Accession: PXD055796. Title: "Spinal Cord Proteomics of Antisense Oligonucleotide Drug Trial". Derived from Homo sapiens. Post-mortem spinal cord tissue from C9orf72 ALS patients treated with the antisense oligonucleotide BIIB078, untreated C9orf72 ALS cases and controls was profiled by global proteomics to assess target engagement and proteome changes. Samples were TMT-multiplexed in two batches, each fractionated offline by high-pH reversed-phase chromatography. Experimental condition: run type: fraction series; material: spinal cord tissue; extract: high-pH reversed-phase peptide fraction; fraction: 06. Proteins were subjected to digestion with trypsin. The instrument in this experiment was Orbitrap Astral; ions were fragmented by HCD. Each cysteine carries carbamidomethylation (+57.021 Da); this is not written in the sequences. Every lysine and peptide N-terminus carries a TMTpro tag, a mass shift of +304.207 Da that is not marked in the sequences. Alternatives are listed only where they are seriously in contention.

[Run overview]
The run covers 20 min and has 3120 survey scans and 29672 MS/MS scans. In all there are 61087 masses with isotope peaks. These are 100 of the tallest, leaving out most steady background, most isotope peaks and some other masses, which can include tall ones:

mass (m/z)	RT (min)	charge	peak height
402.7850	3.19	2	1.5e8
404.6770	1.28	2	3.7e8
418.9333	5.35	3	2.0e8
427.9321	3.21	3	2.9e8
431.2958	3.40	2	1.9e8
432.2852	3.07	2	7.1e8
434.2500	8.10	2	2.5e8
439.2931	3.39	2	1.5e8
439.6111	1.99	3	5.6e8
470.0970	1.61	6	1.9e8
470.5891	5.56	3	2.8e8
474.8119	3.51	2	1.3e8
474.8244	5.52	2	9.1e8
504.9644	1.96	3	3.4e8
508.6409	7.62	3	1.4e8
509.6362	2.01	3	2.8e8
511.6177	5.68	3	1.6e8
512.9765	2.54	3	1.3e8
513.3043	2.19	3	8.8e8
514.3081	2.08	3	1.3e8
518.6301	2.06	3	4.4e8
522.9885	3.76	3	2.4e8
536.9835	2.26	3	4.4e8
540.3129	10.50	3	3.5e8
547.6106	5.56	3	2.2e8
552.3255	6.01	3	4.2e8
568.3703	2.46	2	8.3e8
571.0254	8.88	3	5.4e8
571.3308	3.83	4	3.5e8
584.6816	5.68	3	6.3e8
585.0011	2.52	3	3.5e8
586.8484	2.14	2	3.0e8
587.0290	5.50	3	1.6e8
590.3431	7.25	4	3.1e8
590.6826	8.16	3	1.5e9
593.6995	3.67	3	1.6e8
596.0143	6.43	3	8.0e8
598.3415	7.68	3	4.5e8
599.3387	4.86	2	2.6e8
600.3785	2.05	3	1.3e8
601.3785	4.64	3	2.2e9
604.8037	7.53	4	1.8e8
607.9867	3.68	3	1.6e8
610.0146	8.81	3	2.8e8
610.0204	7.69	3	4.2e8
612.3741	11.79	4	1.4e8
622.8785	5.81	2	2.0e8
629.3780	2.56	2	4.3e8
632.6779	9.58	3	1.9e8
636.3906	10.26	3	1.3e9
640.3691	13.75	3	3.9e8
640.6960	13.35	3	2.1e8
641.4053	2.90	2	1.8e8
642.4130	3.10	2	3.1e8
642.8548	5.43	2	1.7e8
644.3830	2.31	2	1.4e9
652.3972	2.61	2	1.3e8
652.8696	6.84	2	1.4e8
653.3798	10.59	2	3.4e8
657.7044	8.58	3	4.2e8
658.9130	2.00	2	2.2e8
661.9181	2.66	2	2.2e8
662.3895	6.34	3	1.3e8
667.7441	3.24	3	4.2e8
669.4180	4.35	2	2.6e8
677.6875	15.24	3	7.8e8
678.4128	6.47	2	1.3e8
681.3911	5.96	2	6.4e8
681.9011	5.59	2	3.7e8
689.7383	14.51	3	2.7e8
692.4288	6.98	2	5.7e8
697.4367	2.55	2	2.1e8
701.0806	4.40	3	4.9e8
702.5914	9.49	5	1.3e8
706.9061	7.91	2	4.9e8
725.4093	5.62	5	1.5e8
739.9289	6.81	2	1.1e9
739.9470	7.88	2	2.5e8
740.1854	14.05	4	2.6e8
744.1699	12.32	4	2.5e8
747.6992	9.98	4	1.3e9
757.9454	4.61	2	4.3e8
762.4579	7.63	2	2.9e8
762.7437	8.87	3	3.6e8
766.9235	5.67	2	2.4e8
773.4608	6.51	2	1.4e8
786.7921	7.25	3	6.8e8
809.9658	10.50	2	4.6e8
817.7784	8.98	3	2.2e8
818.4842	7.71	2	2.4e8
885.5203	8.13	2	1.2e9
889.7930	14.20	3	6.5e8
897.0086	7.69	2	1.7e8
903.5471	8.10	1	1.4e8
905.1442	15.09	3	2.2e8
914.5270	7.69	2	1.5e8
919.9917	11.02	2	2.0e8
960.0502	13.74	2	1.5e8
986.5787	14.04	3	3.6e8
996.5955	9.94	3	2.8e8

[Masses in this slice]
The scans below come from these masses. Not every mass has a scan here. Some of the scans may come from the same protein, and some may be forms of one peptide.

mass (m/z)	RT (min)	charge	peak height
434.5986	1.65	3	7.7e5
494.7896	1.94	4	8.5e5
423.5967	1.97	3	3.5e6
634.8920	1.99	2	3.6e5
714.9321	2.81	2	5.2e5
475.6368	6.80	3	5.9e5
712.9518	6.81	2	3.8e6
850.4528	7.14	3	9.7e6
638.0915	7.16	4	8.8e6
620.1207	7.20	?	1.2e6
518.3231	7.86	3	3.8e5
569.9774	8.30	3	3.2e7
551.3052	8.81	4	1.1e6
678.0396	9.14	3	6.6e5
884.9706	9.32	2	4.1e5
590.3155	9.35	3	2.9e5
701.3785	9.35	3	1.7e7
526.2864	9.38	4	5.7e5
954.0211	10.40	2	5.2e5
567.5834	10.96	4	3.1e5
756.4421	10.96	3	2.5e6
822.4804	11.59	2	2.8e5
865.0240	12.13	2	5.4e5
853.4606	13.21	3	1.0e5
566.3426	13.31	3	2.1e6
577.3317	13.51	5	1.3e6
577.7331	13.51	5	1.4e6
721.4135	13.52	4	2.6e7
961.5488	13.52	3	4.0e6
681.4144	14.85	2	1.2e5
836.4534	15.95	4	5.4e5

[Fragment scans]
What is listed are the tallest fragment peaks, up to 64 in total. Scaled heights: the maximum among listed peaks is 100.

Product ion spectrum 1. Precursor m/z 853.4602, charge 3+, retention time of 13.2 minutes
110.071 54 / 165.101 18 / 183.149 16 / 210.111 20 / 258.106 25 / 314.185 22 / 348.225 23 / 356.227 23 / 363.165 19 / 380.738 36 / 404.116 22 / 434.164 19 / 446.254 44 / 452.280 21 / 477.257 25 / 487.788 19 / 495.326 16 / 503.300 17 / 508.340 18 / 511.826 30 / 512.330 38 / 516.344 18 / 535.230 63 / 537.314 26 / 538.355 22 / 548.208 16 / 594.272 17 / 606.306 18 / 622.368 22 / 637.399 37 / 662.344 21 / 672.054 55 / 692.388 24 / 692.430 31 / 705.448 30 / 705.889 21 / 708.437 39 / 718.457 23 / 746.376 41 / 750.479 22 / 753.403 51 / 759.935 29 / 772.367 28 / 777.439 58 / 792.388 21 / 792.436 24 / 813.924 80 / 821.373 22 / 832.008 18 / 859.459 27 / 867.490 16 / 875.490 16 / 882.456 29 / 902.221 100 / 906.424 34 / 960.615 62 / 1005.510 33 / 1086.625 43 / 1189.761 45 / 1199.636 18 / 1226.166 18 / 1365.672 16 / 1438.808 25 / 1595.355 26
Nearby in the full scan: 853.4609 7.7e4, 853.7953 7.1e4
Peptide call: DGWENVPPFDHPLIWK
Certainty: 0.90
Protein: Serine dehydratase-like (SDSL, Q96GA7)
Matched peaks: 110.071 is imm. H | 477.257 is b_2 | 637.399 is y_2 | 750.479 is y_3 | 777.439 is y_10++ | 792.388 is b_4 | 875.490 is y_12-NH3++ | 906.424 is b_5 | 960.615 is y_5 | 1005.510 is b_6 | 1438.808 is y_9-H2O

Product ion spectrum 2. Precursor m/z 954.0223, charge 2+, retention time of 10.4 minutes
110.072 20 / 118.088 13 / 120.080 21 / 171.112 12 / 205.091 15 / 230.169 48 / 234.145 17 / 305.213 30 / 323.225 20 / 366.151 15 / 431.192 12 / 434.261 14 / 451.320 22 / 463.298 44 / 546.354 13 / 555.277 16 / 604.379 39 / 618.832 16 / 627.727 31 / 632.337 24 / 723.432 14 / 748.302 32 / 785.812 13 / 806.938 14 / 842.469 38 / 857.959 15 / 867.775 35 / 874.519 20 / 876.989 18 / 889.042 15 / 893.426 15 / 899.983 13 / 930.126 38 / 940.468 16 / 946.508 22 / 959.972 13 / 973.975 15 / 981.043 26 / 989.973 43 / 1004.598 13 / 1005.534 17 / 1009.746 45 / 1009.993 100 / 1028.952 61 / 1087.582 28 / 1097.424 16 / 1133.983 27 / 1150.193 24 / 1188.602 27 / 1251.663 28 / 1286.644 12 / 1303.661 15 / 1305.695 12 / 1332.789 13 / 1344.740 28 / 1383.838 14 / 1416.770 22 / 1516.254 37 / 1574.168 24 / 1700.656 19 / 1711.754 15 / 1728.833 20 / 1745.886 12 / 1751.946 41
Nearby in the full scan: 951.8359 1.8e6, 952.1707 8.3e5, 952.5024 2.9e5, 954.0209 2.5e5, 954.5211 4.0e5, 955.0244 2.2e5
Peptide call: WIPSNYPITENIR
Certainty: 0.90
Protein: Alpha-tocopherol transfer protein-like (TTPAL, Q9BTX7)
Matched peaks: 305.213 is tag ion | 463.298 is a_1 | 604.379 is b_2 | 632.337 is y_5 | 842.469 is y_7 | 1005.534 is y_8 | 1188.602 is y_10-H2O | 1286.644 is y_11-NH3 | 1303.661 is y_11

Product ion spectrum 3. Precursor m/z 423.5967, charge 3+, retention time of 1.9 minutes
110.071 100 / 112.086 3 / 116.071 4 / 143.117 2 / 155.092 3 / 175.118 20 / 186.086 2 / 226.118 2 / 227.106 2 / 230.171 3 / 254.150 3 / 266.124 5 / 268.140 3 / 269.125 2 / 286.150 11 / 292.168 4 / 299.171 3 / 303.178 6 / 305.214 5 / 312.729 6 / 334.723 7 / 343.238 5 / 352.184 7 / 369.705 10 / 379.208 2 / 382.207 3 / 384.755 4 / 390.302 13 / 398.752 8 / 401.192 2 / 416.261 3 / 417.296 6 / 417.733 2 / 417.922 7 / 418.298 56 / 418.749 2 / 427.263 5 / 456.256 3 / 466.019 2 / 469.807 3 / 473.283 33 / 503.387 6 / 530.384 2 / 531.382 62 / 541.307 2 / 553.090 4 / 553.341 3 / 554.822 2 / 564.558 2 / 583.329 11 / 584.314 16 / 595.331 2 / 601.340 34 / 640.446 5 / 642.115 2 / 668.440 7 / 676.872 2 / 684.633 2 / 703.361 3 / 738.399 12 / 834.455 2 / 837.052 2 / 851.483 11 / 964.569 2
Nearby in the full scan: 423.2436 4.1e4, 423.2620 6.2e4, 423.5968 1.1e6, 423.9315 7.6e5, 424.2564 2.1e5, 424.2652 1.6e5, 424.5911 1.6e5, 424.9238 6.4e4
Peptide call: LLHQGIQR
Certainty: 0.99
Protein: Kinesin-like protein KIF1A (KIF1A, Q12756) (or a close relative)
Matched peaks: 110.071 is imm. H | 112.086 is imm. R-NH3 | 175.118 is y_1 | 186.086 is int QG | 266.124 is int HQ | 286.150 is y_2-NH3 | 299.171 is int QGI | 303.178 is y_2 | 305.214 is tag ion | 334.723 is b_3++ | 369.705 is y_6++ | 379.208 is int LHQ | 390.302 is a_1 | 398.752 is b_4++ | 416.261 is y_3 | 417.733 is y_7-NH3++ | 417.922 is parent-NH3+++ | 418.298 is b_1 | 418.749 is b_5-NH3++ | 427.263 is b_5++ | 456.256 is y_4-NH3 | 473.283 is y_4 | 503.387 is a_2 | 531.382 is b_2 | 584.314 is y_5-NH3 | 601.340 is y_5 | 640.446 is a_3 | 668.440 is b_3 | 738.399 is y_6 | 834.455 is y_7-NH3 | 851.483 is y_7

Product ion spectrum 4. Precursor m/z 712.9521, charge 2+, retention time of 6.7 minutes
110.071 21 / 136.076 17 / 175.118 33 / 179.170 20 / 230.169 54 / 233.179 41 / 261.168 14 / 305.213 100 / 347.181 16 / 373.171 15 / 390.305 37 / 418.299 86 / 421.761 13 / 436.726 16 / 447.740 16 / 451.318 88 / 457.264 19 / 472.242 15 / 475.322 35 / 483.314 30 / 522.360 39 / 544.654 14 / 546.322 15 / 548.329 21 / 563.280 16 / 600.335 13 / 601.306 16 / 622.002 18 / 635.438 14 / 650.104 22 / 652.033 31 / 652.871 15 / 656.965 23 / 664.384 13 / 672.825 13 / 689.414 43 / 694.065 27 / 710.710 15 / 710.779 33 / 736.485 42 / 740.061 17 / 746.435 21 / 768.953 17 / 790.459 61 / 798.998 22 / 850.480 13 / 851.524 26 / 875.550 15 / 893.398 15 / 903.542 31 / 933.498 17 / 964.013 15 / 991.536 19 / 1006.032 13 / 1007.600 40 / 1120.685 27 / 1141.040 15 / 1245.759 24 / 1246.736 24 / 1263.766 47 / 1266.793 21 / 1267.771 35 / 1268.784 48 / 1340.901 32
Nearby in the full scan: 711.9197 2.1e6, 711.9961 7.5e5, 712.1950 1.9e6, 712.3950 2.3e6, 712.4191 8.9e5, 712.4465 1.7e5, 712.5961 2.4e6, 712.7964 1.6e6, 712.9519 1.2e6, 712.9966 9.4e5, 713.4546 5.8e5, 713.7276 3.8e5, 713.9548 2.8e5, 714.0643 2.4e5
Peptide call: LGVDTIAK
Certainty: 0.99
Protein: UBX domain-containing protein 6 (UBXN6, Q9BZV1)
Matched peaks: 305.213 is tag ion | 373.171 is int GVDT | 390.305 is a_1 | 418.299 is b_1 | 451.318 is y_1 | 475.322 is b_2 | 522.360 is y_2 | 635.438 is y_3 | 689.414 is b_4 | 736.485 is y_4 | 790.459 is b_5 | 875.550 is a_6 | 903.542 is b_6 | 1007.600 is y_7

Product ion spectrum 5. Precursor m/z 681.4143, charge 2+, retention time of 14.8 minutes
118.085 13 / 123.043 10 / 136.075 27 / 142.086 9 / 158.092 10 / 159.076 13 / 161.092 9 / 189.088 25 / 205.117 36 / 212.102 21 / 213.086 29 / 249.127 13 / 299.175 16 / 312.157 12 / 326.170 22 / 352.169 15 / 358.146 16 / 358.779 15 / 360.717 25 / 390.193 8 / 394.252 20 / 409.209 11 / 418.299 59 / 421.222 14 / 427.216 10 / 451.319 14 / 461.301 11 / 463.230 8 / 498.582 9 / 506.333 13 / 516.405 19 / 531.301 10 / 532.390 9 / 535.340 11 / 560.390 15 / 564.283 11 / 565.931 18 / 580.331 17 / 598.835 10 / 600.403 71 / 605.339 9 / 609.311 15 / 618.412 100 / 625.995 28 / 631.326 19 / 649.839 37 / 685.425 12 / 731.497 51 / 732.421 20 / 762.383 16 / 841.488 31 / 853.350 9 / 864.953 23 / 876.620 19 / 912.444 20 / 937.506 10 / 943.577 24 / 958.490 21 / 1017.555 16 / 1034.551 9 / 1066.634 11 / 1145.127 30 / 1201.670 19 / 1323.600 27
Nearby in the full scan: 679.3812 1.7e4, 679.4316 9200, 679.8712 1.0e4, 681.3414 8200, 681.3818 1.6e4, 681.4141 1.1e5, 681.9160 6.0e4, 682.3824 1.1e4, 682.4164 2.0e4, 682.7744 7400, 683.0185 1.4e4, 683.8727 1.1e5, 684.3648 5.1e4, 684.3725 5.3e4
Peptide call: LVTLPDITSV
Certainty: 0.99
Protein: Serine dehydratase-like (SDSL, Q96GA7)
Matched peaks: 118.085 is y_1 | 205.117 is y_2 | 326.170 is int LPD | 418.299 is b_1 | 427.216 is int TLPD | 600.403 is b_3-H2O | 618.412 is b_3 | 631.326 is y_6 | 731.497 is b_4 | 943.577 is b_6

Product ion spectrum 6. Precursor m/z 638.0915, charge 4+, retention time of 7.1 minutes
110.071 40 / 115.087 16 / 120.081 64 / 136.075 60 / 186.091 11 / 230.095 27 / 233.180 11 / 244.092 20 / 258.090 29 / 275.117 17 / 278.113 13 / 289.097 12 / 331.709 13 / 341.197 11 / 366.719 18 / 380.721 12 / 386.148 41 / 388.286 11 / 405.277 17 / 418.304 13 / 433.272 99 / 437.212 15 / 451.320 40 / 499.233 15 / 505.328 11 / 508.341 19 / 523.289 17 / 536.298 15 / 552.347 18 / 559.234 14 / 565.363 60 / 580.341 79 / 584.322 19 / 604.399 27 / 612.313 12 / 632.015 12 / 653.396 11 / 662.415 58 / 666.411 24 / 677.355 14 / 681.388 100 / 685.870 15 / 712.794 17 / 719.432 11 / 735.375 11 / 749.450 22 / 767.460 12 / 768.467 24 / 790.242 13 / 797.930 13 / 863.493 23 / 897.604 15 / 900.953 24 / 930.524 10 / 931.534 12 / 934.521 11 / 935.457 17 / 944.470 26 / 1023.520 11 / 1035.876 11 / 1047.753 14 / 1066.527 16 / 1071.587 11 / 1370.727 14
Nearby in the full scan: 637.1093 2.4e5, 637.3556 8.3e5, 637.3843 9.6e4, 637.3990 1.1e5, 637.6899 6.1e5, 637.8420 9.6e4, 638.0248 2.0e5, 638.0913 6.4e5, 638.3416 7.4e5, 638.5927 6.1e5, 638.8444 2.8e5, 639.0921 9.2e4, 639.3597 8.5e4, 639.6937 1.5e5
Peptide call: QFTPCQLLADHANSPNK
Certainty: 0.99
Protein: Trifunctional enzyme subunit alpha, mitochondrial (HADHA, P40939)
Matched peaks: 110.071 is imm. H | 120.081 is imm. F | 230.095 is int PC-CO | 258.090 is int PC | 289.097 is int CQ | 331.709 is y_3++ | 386.148 is int PCQ | 405.277 is a_1 | 433.272 is b_1 | 437.212 is int LADH | 451.320 is y_1 | 499.233 is int PCQL | 536.298 is y_7++ | 552.347 is a_2 | 565.363 is y_2 | 580.341 is b_2 | 612.313 is int PCQLL | 653.396 is a_3 | 662.415 is y_3 | 677.355 is y_10-NH3++ | 681.388 is b_3 | 685.870 is y_10++ | 749.450 is y_4 | 797.930 is y_12-NH3++ | 863.493 is y_5 | 900.953 is b_13++ | 934.521 is y_6 | 935.457 is b_14-H2O++ | 944.470 is b_14++ | 1066.527 is b_6 | 1071.587 is y_7 | 1370.727 is y_10
Likely co-fragmented peptide: ISVYYNEATGGK [z=3] - 505.328 is b_2 | 508.341 is y_2 | 604.399 is b_3 | 666.411 is y_4 | 767.460 is b_4 | 930.524 is b_5

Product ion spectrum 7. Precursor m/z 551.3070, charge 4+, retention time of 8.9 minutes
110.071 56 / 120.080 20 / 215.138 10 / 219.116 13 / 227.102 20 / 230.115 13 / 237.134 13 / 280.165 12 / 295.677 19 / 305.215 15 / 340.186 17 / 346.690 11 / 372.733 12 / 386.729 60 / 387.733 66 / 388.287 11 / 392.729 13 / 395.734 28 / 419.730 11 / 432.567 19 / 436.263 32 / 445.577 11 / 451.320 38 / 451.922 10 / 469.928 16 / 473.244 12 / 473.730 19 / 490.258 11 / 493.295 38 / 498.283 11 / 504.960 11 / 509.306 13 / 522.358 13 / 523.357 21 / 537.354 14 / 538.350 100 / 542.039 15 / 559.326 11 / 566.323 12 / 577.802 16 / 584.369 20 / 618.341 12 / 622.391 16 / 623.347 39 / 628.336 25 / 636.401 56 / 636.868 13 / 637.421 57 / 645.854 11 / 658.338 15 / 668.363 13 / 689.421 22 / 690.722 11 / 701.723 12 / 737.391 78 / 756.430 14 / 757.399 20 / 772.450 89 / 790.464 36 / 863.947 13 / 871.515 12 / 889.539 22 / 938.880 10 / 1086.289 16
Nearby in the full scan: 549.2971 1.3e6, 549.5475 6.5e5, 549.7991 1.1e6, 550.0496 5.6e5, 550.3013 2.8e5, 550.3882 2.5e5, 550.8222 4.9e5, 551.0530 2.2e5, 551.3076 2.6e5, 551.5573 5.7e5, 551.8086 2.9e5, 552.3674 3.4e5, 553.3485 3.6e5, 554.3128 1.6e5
Peptide call: FGGGNPELLTQM(+15.99)VSK
Certainty: 0.99
Protein: Trifunctional enzyme subunit alpha, mitochondrial (HADHA, P40939)
Matched peaks: 120.080 is imm. F | 305.215 is tag ion | 340.186 is int PEL | 392.729 is y_4++ | 451.320 is y_1 | 498.283 is y_6-H2O++ | 509.306 is b_2 | 538.350 is y_2 | 566.323 is b_3 | 623.347 is b_4 | 637.421 is y_3 | 737.391 is b_5

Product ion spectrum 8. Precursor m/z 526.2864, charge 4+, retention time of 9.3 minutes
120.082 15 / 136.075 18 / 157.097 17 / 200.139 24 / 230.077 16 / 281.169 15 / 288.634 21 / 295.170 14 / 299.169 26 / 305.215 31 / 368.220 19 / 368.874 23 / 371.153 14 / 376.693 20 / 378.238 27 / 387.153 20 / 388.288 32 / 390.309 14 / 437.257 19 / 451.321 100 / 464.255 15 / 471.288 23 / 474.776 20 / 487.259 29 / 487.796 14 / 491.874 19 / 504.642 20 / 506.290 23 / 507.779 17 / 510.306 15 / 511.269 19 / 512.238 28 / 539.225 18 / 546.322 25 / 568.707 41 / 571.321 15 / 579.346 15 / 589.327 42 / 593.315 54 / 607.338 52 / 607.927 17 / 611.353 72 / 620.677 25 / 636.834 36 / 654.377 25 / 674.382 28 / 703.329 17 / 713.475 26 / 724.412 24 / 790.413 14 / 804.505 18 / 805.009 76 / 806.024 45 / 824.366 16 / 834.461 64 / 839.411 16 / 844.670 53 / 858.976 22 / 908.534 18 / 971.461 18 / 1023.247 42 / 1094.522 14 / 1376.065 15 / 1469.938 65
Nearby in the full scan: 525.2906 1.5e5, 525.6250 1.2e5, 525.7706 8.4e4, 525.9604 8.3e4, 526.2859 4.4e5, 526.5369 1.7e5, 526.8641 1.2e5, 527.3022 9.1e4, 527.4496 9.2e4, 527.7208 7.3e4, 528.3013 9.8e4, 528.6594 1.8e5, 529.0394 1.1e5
Peptide call: SNTLNIALDNMCK
Certainty: 0.99
Protein: Catenin alpha-3 (CTNNA3, Q9UI47)
Matched peaks: 299.169 is int NIA | 305.215 is tag ion | 451.321 is y_1 | 506.290 is b_2 | 579.346 is a_3 | 589.327 is b_3-H2O | 607.338 is b_3 | 611.353 is y_2 | 790.413 is y_11-NH3++ | 834.461 is b_5 | 839.411 is y_4-NH3 | 971.461 is y_5

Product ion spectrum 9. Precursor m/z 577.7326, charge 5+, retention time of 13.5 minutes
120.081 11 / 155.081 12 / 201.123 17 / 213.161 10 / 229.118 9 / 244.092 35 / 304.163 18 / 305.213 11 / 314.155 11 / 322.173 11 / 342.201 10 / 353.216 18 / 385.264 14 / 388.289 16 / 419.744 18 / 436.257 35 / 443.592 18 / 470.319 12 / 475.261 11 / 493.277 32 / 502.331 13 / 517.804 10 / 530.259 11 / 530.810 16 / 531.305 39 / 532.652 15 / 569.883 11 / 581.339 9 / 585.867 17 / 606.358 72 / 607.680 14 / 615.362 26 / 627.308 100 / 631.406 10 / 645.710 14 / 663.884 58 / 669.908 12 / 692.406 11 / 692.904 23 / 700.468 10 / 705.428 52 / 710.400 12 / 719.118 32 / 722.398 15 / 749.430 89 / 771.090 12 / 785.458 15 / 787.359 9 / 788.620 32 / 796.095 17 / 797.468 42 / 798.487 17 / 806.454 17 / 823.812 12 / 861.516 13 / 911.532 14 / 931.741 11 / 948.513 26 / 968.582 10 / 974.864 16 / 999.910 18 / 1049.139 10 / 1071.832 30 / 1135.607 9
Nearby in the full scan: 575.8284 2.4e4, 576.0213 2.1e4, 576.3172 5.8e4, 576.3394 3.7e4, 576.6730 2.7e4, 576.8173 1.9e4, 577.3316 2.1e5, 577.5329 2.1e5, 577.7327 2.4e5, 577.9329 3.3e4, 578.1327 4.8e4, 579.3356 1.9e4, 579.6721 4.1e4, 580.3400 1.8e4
Peptide call: MGLVDQLVEPLGPGLKPPEER selected as M+2
Certainty: 0.99
Protein: Trifunctional enzyme subunit alpha, mitochondrial (HADHA, P40939)
Matched peaks: 304.163 is y_2 | 305.213 is tag ion | 314.155 is y_5++ | 342.201 is int LVE | 436.257 is b_1 | 475.261 is b_2-H2O | 493.277 is b_2 | 530.259 is y_4 | 606.358 is b_3 | 615.362 is y_8++ | 627.308 is y_5 | 645.710 is y_15+++ | 663.884 is y_9++ | 692.406 is y_10++ | 692.904 is y_10++ isotope | 700.468 is int PGLK | 705.428 is b_4 | 797.468 is y_12++ | 911.532 is y_14++ | 948.513 is b_6

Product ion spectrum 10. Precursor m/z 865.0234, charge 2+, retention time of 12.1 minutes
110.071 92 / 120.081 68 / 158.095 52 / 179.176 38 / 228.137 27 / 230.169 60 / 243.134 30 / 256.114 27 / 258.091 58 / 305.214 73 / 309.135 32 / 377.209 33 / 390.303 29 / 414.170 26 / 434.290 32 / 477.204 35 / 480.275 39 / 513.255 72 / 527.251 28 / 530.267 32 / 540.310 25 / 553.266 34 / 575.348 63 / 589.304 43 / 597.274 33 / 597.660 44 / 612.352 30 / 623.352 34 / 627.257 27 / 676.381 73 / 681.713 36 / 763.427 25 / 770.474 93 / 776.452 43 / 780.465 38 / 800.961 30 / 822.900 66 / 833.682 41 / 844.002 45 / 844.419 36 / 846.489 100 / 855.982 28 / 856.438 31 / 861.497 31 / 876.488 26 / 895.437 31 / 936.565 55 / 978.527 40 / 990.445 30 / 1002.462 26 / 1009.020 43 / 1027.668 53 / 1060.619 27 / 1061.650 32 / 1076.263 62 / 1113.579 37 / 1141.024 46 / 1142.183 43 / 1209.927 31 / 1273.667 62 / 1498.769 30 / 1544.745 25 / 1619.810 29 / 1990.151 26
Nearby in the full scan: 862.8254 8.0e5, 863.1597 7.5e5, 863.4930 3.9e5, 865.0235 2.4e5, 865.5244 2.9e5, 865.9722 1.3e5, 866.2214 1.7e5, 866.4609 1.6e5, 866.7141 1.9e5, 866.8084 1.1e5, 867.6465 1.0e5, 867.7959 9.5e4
Peptide call: LEEVAITFAK
Certainty: 0.40
Protein: Trifunctional enzyme subunit alpha, mitochondrial (HADHA, P40939), if the peptide is right
Matched peaks: 120.081 is imm. F | 305.214 is tag ion | 390.303 is a_1 | 434.290 is y_1-NH3 | 676.381 is b_3 | 770.474 is y_4 | 846.489 is b_5 | 1060.619 is b_7

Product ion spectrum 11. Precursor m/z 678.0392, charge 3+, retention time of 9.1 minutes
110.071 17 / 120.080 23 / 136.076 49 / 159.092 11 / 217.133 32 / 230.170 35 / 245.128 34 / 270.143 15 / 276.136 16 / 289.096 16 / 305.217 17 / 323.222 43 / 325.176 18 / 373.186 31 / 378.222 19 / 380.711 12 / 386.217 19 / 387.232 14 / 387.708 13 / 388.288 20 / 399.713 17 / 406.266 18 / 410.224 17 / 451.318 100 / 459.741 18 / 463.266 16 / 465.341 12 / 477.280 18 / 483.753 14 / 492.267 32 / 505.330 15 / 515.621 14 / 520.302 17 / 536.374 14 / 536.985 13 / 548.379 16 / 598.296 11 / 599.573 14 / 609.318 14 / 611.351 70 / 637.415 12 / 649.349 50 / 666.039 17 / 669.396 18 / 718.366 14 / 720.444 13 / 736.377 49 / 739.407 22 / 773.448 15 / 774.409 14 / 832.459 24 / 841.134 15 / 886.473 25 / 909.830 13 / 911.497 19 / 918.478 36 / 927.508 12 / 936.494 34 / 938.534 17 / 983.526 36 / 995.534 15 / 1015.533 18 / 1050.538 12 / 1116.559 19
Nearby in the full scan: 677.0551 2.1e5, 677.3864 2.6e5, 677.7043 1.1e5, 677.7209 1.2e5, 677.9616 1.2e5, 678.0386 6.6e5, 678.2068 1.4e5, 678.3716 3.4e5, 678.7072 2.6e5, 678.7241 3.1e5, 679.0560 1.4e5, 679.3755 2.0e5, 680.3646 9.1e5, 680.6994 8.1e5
Peptide call: TNESISLPFQCK
Certainty: 0.99
Protein: GRB2-associated and regulator of MAPK protein 1 (GAREM1, Q9H706)
Matched peaks: 120.080 is imm. F | 373.186 is int PFQ | 406.266 is b_1 | 451.318 is y_1 | 483.753 is y_5-NH3++ | 492.267 is y_5++ | 520.302 is b_2 | 611.351 is y_2 | 649.349 is b_3 | 718.366 is b_4-H2O | 736.377 is b_4 | 739.407 is y_3 | 886.473 is y_4 | 918.478 is b_6-H2O | 936.494 is b_6 | 983.526 is y_5

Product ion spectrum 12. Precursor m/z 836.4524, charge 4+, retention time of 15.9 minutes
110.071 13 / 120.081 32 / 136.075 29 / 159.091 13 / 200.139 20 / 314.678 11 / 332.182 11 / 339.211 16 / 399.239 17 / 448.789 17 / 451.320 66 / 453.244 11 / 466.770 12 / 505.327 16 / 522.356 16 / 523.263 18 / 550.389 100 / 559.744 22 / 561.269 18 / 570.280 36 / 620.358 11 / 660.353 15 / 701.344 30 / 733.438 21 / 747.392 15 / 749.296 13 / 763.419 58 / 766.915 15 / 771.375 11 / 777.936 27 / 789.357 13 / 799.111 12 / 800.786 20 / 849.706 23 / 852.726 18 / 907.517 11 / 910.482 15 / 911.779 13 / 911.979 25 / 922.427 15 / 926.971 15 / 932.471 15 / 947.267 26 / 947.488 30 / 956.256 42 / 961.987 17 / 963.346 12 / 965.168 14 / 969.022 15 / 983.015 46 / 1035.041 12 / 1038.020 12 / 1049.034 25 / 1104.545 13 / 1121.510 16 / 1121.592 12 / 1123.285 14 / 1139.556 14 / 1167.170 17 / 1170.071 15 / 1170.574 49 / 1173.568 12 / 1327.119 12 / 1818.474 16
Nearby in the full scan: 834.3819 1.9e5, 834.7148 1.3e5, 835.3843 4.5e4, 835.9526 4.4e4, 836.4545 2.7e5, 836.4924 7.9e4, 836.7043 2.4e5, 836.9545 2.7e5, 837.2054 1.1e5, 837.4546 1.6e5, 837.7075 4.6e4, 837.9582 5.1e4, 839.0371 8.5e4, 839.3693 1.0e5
Peptide call: SLEEFNDVYLVTHLMGADLNNIVK
Certainty: 0.90
Protein: Mitogen-activated protein kinase 14 (MAPK14, Q16539)
Matched peaks: 110.071 is imm. H | 120.081 is imm. F | 136.075 is imm. Y | 451.320 is y_1 | 505.327 is b_2 | 550.389 is y_2 | 763.419 is b_4 | 910.482 is b_5 | 983.015 is b_14++ | 1139.556 is b_7 | 1170.071 is b_18++

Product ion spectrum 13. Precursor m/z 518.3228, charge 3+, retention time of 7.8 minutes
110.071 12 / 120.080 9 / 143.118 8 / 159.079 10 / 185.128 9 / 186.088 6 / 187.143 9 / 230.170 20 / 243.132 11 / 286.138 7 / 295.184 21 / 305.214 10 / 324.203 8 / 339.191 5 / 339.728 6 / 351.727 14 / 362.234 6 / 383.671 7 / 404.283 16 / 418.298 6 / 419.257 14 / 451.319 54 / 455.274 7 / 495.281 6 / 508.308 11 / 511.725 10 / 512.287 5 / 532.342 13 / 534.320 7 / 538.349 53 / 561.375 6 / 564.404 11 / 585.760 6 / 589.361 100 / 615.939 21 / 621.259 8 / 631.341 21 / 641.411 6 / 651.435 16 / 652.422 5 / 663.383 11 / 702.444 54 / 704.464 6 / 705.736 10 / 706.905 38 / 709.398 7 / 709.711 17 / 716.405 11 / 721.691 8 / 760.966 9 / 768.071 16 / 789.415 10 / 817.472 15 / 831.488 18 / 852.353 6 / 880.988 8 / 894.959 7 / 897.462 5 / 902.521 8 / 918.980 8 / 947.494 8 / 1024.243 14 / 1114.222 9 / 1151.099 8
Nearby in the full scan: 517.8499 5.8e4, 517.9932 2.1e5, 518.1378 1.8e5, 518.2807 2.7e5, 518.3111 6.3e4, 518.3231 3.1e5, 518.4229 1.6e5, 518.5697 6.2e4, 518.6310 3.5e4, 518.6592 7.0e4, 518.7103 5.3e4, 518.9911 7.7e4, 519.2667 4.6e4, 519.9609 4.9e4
Peptide call: NVALEALSK
Certainty: 0.99
Protein: Catenin alpha-3 (CTNNA3, Q9UI47)
Matched peaks: 305.214 is tag ion | 419.257 is b_1 | 451.319 is y_1 | 538.349 is y_2 | 589.361 is b_3 | 651.435 is y_3 | 702.444 is b_4 | 704.464 is y_4-H2O | 831.488 is b_5 | 902.521 is b_6

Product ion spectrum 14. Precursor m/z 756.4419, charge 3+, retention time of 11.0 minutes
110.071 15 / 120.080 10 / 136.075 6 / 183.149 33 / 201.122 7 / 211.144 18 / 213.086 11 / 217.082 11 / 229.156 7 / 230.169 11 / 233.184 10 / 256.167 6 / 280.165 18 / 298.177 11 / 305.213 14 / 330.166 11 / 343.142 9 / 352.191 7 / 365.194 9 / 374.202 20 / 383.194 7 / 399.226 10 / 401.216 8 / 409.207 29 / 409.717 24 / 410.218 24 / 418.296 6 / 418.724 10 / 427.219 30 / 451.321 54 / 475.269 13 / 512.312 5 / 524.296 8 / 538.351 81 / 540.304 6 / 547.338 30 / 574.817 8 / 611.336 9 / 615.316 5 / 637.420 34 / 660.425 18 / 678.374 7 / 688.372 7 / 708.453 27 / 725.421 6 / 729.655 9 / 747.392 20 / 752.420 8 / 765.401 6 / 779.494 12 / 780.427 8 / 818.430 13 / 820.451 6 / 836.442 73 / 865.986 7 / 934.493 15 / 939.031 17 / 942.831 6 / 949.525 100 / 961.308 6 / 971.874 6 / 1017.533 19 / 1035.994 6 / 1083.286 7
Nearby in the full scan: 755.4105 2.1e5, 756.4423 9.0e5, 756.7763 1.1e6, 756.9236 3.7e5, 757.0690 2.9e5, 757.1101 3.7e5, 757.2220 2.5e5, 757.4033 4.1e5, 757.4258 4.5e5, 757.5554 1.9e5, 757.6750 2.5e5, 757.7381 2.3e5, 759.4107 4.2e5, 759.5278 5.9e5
Peptide call: ASNTSALPISEIAAVSK
Certainty: 0.99
Protein: Trifunctional enzyme subunit alpha, mitochondrial (HADHA, P40939)
Matched peaks: 183.149 is int LP-CO | 201.122 is int IS | 211.144 is int LP | 217.082 is int SE | 256.167 is int IAA | 280.165 is int PIS-H2O | 298.177 is int PIS | 305.213 is tag ion | 330.166 is int ISE | 427.219 is int PISE | 451.321 is y_1 | 538.351 is y_2 | 540.304 is int PISEI | 611.336 is int PISEIA | 637.420 is y_3 | 678.374 is b_4 | 708.453 is y_4 | 747.392 is b_5-H2O | 765.401 is b_5 | 779.494 is y_5 | 818.430 is b_6-H2O | 836.442 is b_6 | 949.525 is b_7

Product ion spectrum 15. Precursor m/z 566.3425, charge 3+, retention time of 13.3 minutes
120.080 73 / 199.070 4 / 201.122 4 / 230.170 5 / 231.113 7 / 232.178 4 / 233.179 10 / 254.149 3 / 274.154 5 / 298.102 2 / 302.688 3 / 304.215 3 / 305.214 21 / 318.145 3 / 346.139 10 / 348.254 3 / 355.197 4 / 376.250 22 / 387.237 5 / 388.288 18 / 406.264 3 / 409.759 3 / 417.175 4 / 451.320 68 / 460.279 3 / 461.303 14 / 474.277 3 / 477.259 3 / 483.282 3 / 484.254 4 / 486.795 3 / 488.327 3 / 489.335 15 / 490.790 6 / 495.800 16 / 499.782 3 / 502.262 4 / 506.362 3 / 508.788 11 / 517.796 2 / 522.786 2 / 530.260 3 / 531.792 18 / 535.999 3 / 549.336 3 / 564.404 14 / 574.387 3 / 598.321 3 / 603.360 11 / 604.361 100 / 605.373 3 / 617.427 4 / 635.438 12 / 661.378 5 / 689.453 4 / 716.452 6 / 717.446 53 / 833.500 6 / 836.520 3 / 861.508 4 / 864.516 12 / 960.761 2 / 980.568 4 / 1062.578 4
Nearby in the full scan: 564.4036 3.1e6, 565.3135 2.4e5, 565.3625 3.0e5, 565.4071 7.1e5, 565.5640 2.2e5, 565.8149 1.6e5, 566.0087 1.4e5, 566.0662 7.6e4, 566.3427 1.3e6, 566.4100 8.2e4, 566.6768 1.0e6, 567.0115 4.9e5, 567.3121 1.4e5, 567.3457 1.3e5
Peptide call: AIDLFT(-18.01)DAIK
Certainty: 0.55
Alternatives: AIDLFTD(-18.01)AIK (0.30)
Protein: Hsc70-interacting protein (ST13, P50502) (or a close relative)
Matched peaks for the first candidate: 120.080 is imm. F | 199.070 is int T(-18.01)D | 231.113 is int FT(-18.01) | 305.214 is tag ion | 346.139 is int FT(-18.01)D | 348.254 is a_1 | 376.250 is b_1 | 417.175 is int FT(-18.01)DA | 451.320 is y_1 | 489.335 is b_2 | 490.790 is y_6++ | 564.404 is y_2 | 604.361 is b_3 | 617.427 is y_3-H2O | 635.438 is y_3 | 661.378 is y_9++ | 689.453 is a_4 | 717.446 is b_4 | 833.500 is y_5 | 836.520 is a_5 | 864.516 is b_5 | 980.568 is y_6 | 1062.578 is b_7

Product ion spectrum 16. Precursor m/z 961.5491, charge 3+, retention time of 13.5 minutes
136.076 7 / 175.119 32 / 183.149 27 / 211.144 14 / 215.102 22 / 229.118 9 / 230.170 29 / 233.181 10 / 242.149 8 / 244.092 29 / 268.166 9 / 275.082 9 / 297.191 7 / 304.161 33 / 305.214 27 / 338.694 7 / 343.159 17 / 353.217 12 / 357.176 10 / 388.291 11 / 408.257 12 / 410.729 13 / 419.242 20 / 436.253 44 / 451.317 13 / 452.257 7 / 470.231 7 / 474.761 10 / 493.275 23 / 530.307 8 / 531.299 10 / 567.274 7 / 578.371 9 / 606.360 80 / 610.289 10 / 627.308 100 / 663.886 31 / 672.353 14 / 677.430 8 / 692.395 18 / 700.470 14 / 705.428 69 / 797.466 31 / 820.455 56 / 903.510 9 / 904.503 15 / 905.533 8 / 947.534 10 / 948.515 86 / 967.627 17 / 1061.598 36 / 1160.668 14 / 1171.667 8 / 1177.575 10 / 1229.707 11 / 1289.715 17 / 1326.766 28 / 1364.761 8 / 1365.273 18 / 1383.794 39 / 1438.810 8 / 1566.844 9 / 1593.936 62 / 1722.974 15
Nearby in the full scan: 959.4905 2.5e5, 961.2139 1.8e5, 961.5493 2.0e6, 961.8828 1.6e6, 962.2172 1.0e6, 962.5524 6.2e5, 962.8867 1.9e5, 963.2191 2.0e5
Peptide call: MGLVDQLVEPLGPGLKPPEER
Certainty: 0.99
Protein: Trifunctional enzyme subunit alpha, mitochondrial (HADHA, P40939)
Matched peaks: 175.119 is y_1 | 183.149 is int PL-CO | 211.144 is int PL | 215.102 is int VD | 229.118 is int VE | 242.149 is int QL | 244.092 is int DQ | 268.166 is int PLG | 304.161 is y_2 | 305.214 is tag ion | 343.159 is int VDQ | 357.176 is int DQL | 408.257 is a_1 | 436.253 is b_1 | 493.275 is b_2 | 530.307 is y_6++ | 578.371 is a_3 | 606.360 is b_3 | 610.289 is y_5-NH3 | 627.308 is y_5 | 663.886 is y_9++ | 677.430 is a_4 | 692.395 is y_10++ | 700.470 is int PGLK | 705.428 is b_4 | 797.466 is y_12++ | 820.455 is b_5 | 948.515 is b_6 | 1061.598 is b_7 | 1160.668 is b_8 | 1229.707 is y_8 | 1289.715 is b_9 | 1326.766 is y_9 | 1383.794 is y_10 | 1593.936 is y_12 | 1722.974 is y_13

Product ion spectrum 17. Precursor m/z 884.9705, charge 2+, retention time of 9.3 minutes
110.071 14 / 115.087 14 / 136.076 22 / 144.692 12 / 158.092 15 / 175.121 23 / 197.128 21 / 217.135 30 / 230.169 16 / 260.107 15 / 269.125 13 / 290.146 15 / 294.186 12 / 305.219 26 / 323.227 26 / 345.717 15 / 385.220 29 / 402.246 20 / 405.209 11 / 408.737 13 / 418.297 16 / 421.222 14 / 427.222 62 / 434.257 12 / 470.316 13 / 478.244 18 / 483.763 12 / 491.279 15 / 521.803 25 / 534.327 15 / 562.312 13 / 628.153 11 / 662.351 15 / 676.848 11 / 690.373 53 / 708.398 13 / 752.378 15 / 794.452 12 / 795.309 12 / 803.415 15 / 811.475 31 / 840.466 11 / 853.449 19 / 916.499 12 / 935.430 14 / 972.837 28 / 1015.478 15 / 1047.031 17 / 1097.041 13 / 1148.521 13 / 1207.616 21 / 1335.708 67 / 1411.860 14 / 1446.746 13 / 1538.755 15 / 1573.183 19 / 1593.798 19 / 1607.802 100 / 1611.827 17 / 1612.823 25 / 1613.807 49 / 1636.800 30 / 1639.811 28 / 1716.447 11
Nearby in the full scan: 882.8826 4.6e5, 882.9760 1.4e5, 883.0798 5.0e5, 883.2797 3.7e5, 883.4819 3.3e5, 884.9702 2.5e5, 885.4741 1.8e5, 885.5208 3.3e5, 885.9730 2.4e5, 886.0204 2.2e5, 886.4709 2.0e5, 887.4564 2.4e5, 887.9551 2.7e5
Peptide call: EGAQYLMQAAGLGR
Certainty: 0.99
Protein: Solute carrier family 12 member 2 (SLC12A2, P55011)
Matched peaks: 136.076 is imm. Y | 158.092 is y_1-NH3 | 175.121 is y_1 | 385.220 is y_4-NH3 | 402.246 is y_4 | 434.257 is b_1 | 491.279 is b_2 | 534.327 is a_3 | 562.312 is b_3 | 690.373 is b_4 | 803.415 is y_8 | 853.449 is b_5 | 916.499 is y_9 | 1207.616 is y_11 | 1335.708 is y_13

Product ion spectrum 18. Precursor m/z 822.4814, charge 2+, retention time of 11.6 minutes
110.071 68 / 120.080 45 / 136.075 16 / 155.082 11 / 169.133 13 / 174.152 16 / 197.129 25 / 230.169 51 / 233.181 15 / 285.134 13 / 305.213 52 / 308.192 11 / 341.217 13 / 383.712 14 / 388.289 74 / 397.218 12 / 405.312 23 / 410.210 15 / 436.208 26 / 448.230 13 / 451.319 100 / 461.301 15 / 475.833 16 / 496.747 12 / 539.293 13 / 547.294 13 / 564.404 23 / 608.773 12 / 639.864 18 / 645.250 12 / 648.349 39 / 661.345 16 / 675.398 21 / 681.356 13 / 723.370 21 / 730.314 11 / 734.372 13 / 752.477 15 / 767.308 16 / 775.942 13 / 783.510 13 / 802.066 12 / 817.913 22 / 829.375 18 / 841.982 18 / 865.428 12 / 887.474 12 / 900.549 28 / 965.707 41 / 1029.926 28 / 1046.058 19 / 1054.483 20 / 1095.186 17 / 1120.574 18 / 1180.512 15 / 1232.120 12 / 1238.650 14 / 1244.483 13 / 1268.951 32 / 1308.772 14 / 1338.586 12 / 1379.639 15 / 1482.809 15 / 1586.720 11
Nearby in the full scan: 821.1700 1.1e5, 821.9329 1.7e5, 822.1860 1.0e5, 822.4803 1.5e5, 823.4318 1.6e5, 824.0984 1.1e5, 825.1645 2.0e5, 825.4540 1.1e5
Peptide call: LDDMISTLK
Certainty: 0.55
Protein: T-complex protein 1 subunit gamma (CCT3, P49368), if the peptide is right
Matched peaks: 305.213 is tag ion | 451.319 is y_1 | 564.404 is y_2 | 648.349 is b_3 | 752.477 is y_4

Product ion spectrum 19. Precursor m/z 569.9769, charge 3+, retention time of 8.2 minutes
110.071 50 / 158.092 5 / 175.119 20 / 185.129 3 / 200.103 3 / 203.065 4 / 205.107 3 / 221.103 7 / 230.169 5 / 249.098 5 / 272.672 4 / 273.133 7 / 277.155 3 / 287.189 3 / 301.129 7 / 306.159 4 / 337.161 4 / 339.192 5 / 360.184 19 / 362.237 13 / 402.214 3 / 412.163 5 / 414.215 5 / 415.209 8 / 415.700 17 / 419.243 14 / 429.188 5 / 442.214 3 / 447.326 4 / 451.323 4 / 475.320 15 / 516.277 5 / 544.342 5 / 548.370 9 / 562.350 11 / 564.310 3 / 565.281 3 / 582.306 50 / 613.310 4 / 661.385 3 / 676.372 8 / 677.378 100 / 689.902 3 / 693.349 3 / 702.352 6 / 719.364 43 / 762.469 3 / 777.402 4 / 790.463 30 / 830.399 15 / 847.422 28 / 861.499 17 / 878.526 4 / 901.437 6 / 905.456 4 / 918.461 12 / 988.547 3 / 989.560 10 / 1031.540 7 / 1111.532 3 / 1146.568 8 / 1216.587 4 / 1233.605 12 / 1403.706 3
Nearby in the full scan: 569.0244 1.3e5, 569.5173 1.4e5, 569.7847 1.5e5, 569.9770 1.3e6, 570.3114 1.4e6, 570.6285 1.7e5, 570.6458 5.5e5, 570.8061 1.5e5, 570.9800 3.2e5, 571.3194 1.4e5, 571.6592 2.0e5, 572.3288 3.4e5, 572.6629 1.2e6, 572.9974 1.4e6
Peptide call: GISDLAQHYLMR
Certainty: 0.99
Protein: T-complex protein 1 subunit gamma (CCT3, P49368)
Matched peaks: 110.071 is imm. H | 158.092 is y_1-NH3 | 175.119 is y_1 | 185.129 is int LA | 200.103 is int AQ | 203.065 is int SD | 273.133 is int HY-CO | 277.155 is int YL | 301.129 is int HY | 306.159 is y_2 | 337.161 is int AQH | 360.184 is y_5++ | 362.237 is b_1 | 402.214 is y_3-NH3 | 414.215 is int HYL | 415.700 is y_6-NH3++ | 419.243 is y_3 | 429.188 is int QHY | 447.326 is a_2 | 475.320 is b_2 | 516.277 is y_8++ | 544.342 is b_3-H2O | 562.350 is b_3 | 565.281 is y_4-NH3 | 582.306 is y_4 | 677.378 is b_4 | 719.364 is y_5 | 762.469 is a_5 | 790.463 is b_5 | 830.399 is y_6-NH3 | 847.422 is y_6 | 861.499 is b_6 | 901.437 is y_7-NH3 | 918.461 is y_7 | 989.560 is b_7 | 1031.540 is y_8 | 1146.568 is y_9 | 1216.587 is y_10-NH3 | 1233.605 is y_10

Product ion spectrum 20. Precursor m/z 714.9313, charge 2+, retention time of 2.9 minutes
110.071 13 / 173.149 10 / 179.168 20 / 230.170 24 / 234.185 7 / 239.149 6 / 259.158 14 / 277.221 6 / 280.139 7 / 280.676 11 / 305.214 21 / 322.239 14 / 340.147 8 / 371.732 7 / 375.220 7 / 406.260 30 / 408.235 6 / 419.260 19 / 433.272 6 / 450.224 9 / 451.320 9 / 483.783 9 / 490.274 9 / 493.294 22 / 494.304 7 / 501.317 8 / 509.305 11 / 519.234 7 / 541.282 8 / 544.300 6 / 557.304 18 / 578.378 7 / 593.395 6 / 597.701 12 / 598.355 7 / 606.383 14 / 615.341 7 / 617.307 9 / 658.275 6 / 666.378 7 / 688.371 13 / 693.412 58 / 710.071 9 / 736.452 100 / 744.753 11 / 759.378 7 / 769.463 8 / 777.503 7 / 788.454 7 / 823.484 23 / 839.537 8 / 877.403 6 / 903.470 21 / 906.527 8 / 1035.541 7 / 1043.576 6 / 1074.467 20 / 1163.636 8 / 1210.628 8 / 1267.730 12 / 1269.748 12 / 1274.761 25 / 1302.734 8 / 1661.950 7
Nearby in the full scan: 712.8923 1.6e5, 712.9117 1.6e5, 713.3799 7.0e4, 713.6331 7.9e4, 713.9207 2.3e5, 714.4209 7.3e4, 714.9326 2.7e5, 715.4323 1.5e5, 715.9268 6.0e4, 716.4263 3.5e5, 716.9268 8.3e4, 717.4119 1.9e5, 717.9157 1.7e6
Peptide call: TSLSPTSK
Certainty: 0.90
Protein: EH domain-binding protein 1 (EHBP1, Q8NDI1)
Matched peaks: 305.214 is tag ion | 406.260 is b_1 | 451.320 is y_1 | 493.294 is b_2 | 578.378 is a_3 | 606.383 is b_3 | 693.412 is b_4 | 736.452 is y_4 | 823.484 is y_5

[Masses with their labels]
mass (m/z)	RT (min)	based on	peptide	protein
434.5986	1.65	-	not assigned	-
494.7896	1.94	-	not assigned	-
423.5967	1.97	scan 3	LLHQGIQR	KIF1A (or a close relative)
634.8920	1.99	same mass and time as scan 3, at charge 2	LLHQGIQR	KIF1A (or a close relative)
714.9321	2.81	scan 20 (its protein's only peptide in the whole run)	TSLSPTSK	EHBP1 (rests on one peptide)
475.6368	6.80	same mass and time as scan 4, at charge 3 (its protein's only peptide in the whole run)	LGVDTIAK	UBXN6 (rests on one peptide)
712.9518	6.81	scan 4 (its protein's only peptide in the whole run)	LGVDTIAK	UBXN6 (rests on one peptide)
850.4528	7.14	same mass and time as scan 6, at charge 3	QFTPCQLLADHANSPNK	HADHA
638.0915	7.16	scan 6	QFTPCQLLADHANSPNK	HADHA
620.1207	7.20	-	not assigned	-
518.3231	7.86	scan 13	NVALEALSK	CTNNA3
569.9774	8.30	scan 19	GISDLAQHYLMR	CCT3
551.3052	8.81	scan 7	FGGGNPELLTQM(+15.99)VSK	HADHA
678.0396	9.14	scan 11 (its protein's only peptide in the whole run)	TNESISLPFQCK	GAREM1 (rests on one peptide)
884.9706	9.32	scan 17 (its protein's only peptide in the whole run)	EGAQYLMQAAGLGR	SLC12A2 (rests on one peptide)
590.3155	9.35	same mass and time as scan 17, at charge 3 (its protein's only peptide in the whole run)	EGAQYLMQAAGLGR	SLC12A2 (rests on one peptide)
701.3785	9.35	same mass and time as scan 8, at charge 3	SNTLNIALDNMCK	CTNNA3
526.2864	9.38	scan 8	SNTLNIALDNMCK	CTNNA3
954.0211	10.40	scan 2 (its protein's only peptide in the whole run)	WIPSNYPITENIR	TTPAL (rests on one peptide)
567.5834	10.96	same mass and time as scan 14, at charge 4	ASNTSALPISEIAAVSK	HADHA
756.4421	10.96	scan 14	ASNTSALPISEIAAVSK	HADHA
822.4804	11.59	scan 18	LDDMISTLK (uncertain)	CCT3, if the peptide is right
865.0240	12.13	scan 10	LEEVAITFAK (only a guess)	HADHA, if the peptide is right
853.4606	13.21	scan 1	DGWENVPPFDHPLIWK	SDSL
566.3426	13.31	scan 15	AIDLFT(-18.01)DAIK (site uncertain)	ST13 (or a close relative)
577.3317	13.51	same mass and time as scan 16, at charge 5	MGLVDQLVEPLGPGLKPPEER	HADHA
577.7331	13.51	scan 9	MGLVDQLVEPLGPGLKPPEER selected as M+2	HADHA
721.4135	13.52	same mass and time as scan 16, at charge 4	MGLVDQLVEPLGPGLKPPEER	HADHA
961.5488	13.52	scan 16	MGLVDQLVEPLGPGLKPPEER	HADHA
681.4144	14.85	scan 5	LVTLPDITSV	SDSL
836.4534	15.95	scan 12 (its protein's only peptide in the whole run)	SLEEFNDVYLVTHLMGADLNNIVK	MAPK14 (rests on one peptide)

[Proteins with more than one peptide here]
- Scans 1 and 5: 2 peptides of Serine dehydratase-like (SDSL, Q96GA7). These scans cover residues 134-149 and 216-225 of its 329 residues.
- Scans 6, 7, 9, 14 and 16: 4 peptides of Trifunctional enzyme subunit alpha, mitochondrial (HADHA, P40939). These scans cover residues 215-235, 473-489, 611-625 and 743-759 of its 763 residues. Scan 10 may belong here too.
- Scans 8 and 13: 2 peptides of Catenin alpha-3 (CTNNA3, Q9UI47). These scans cover residues 356-368 and 587-595 of its 895 residues.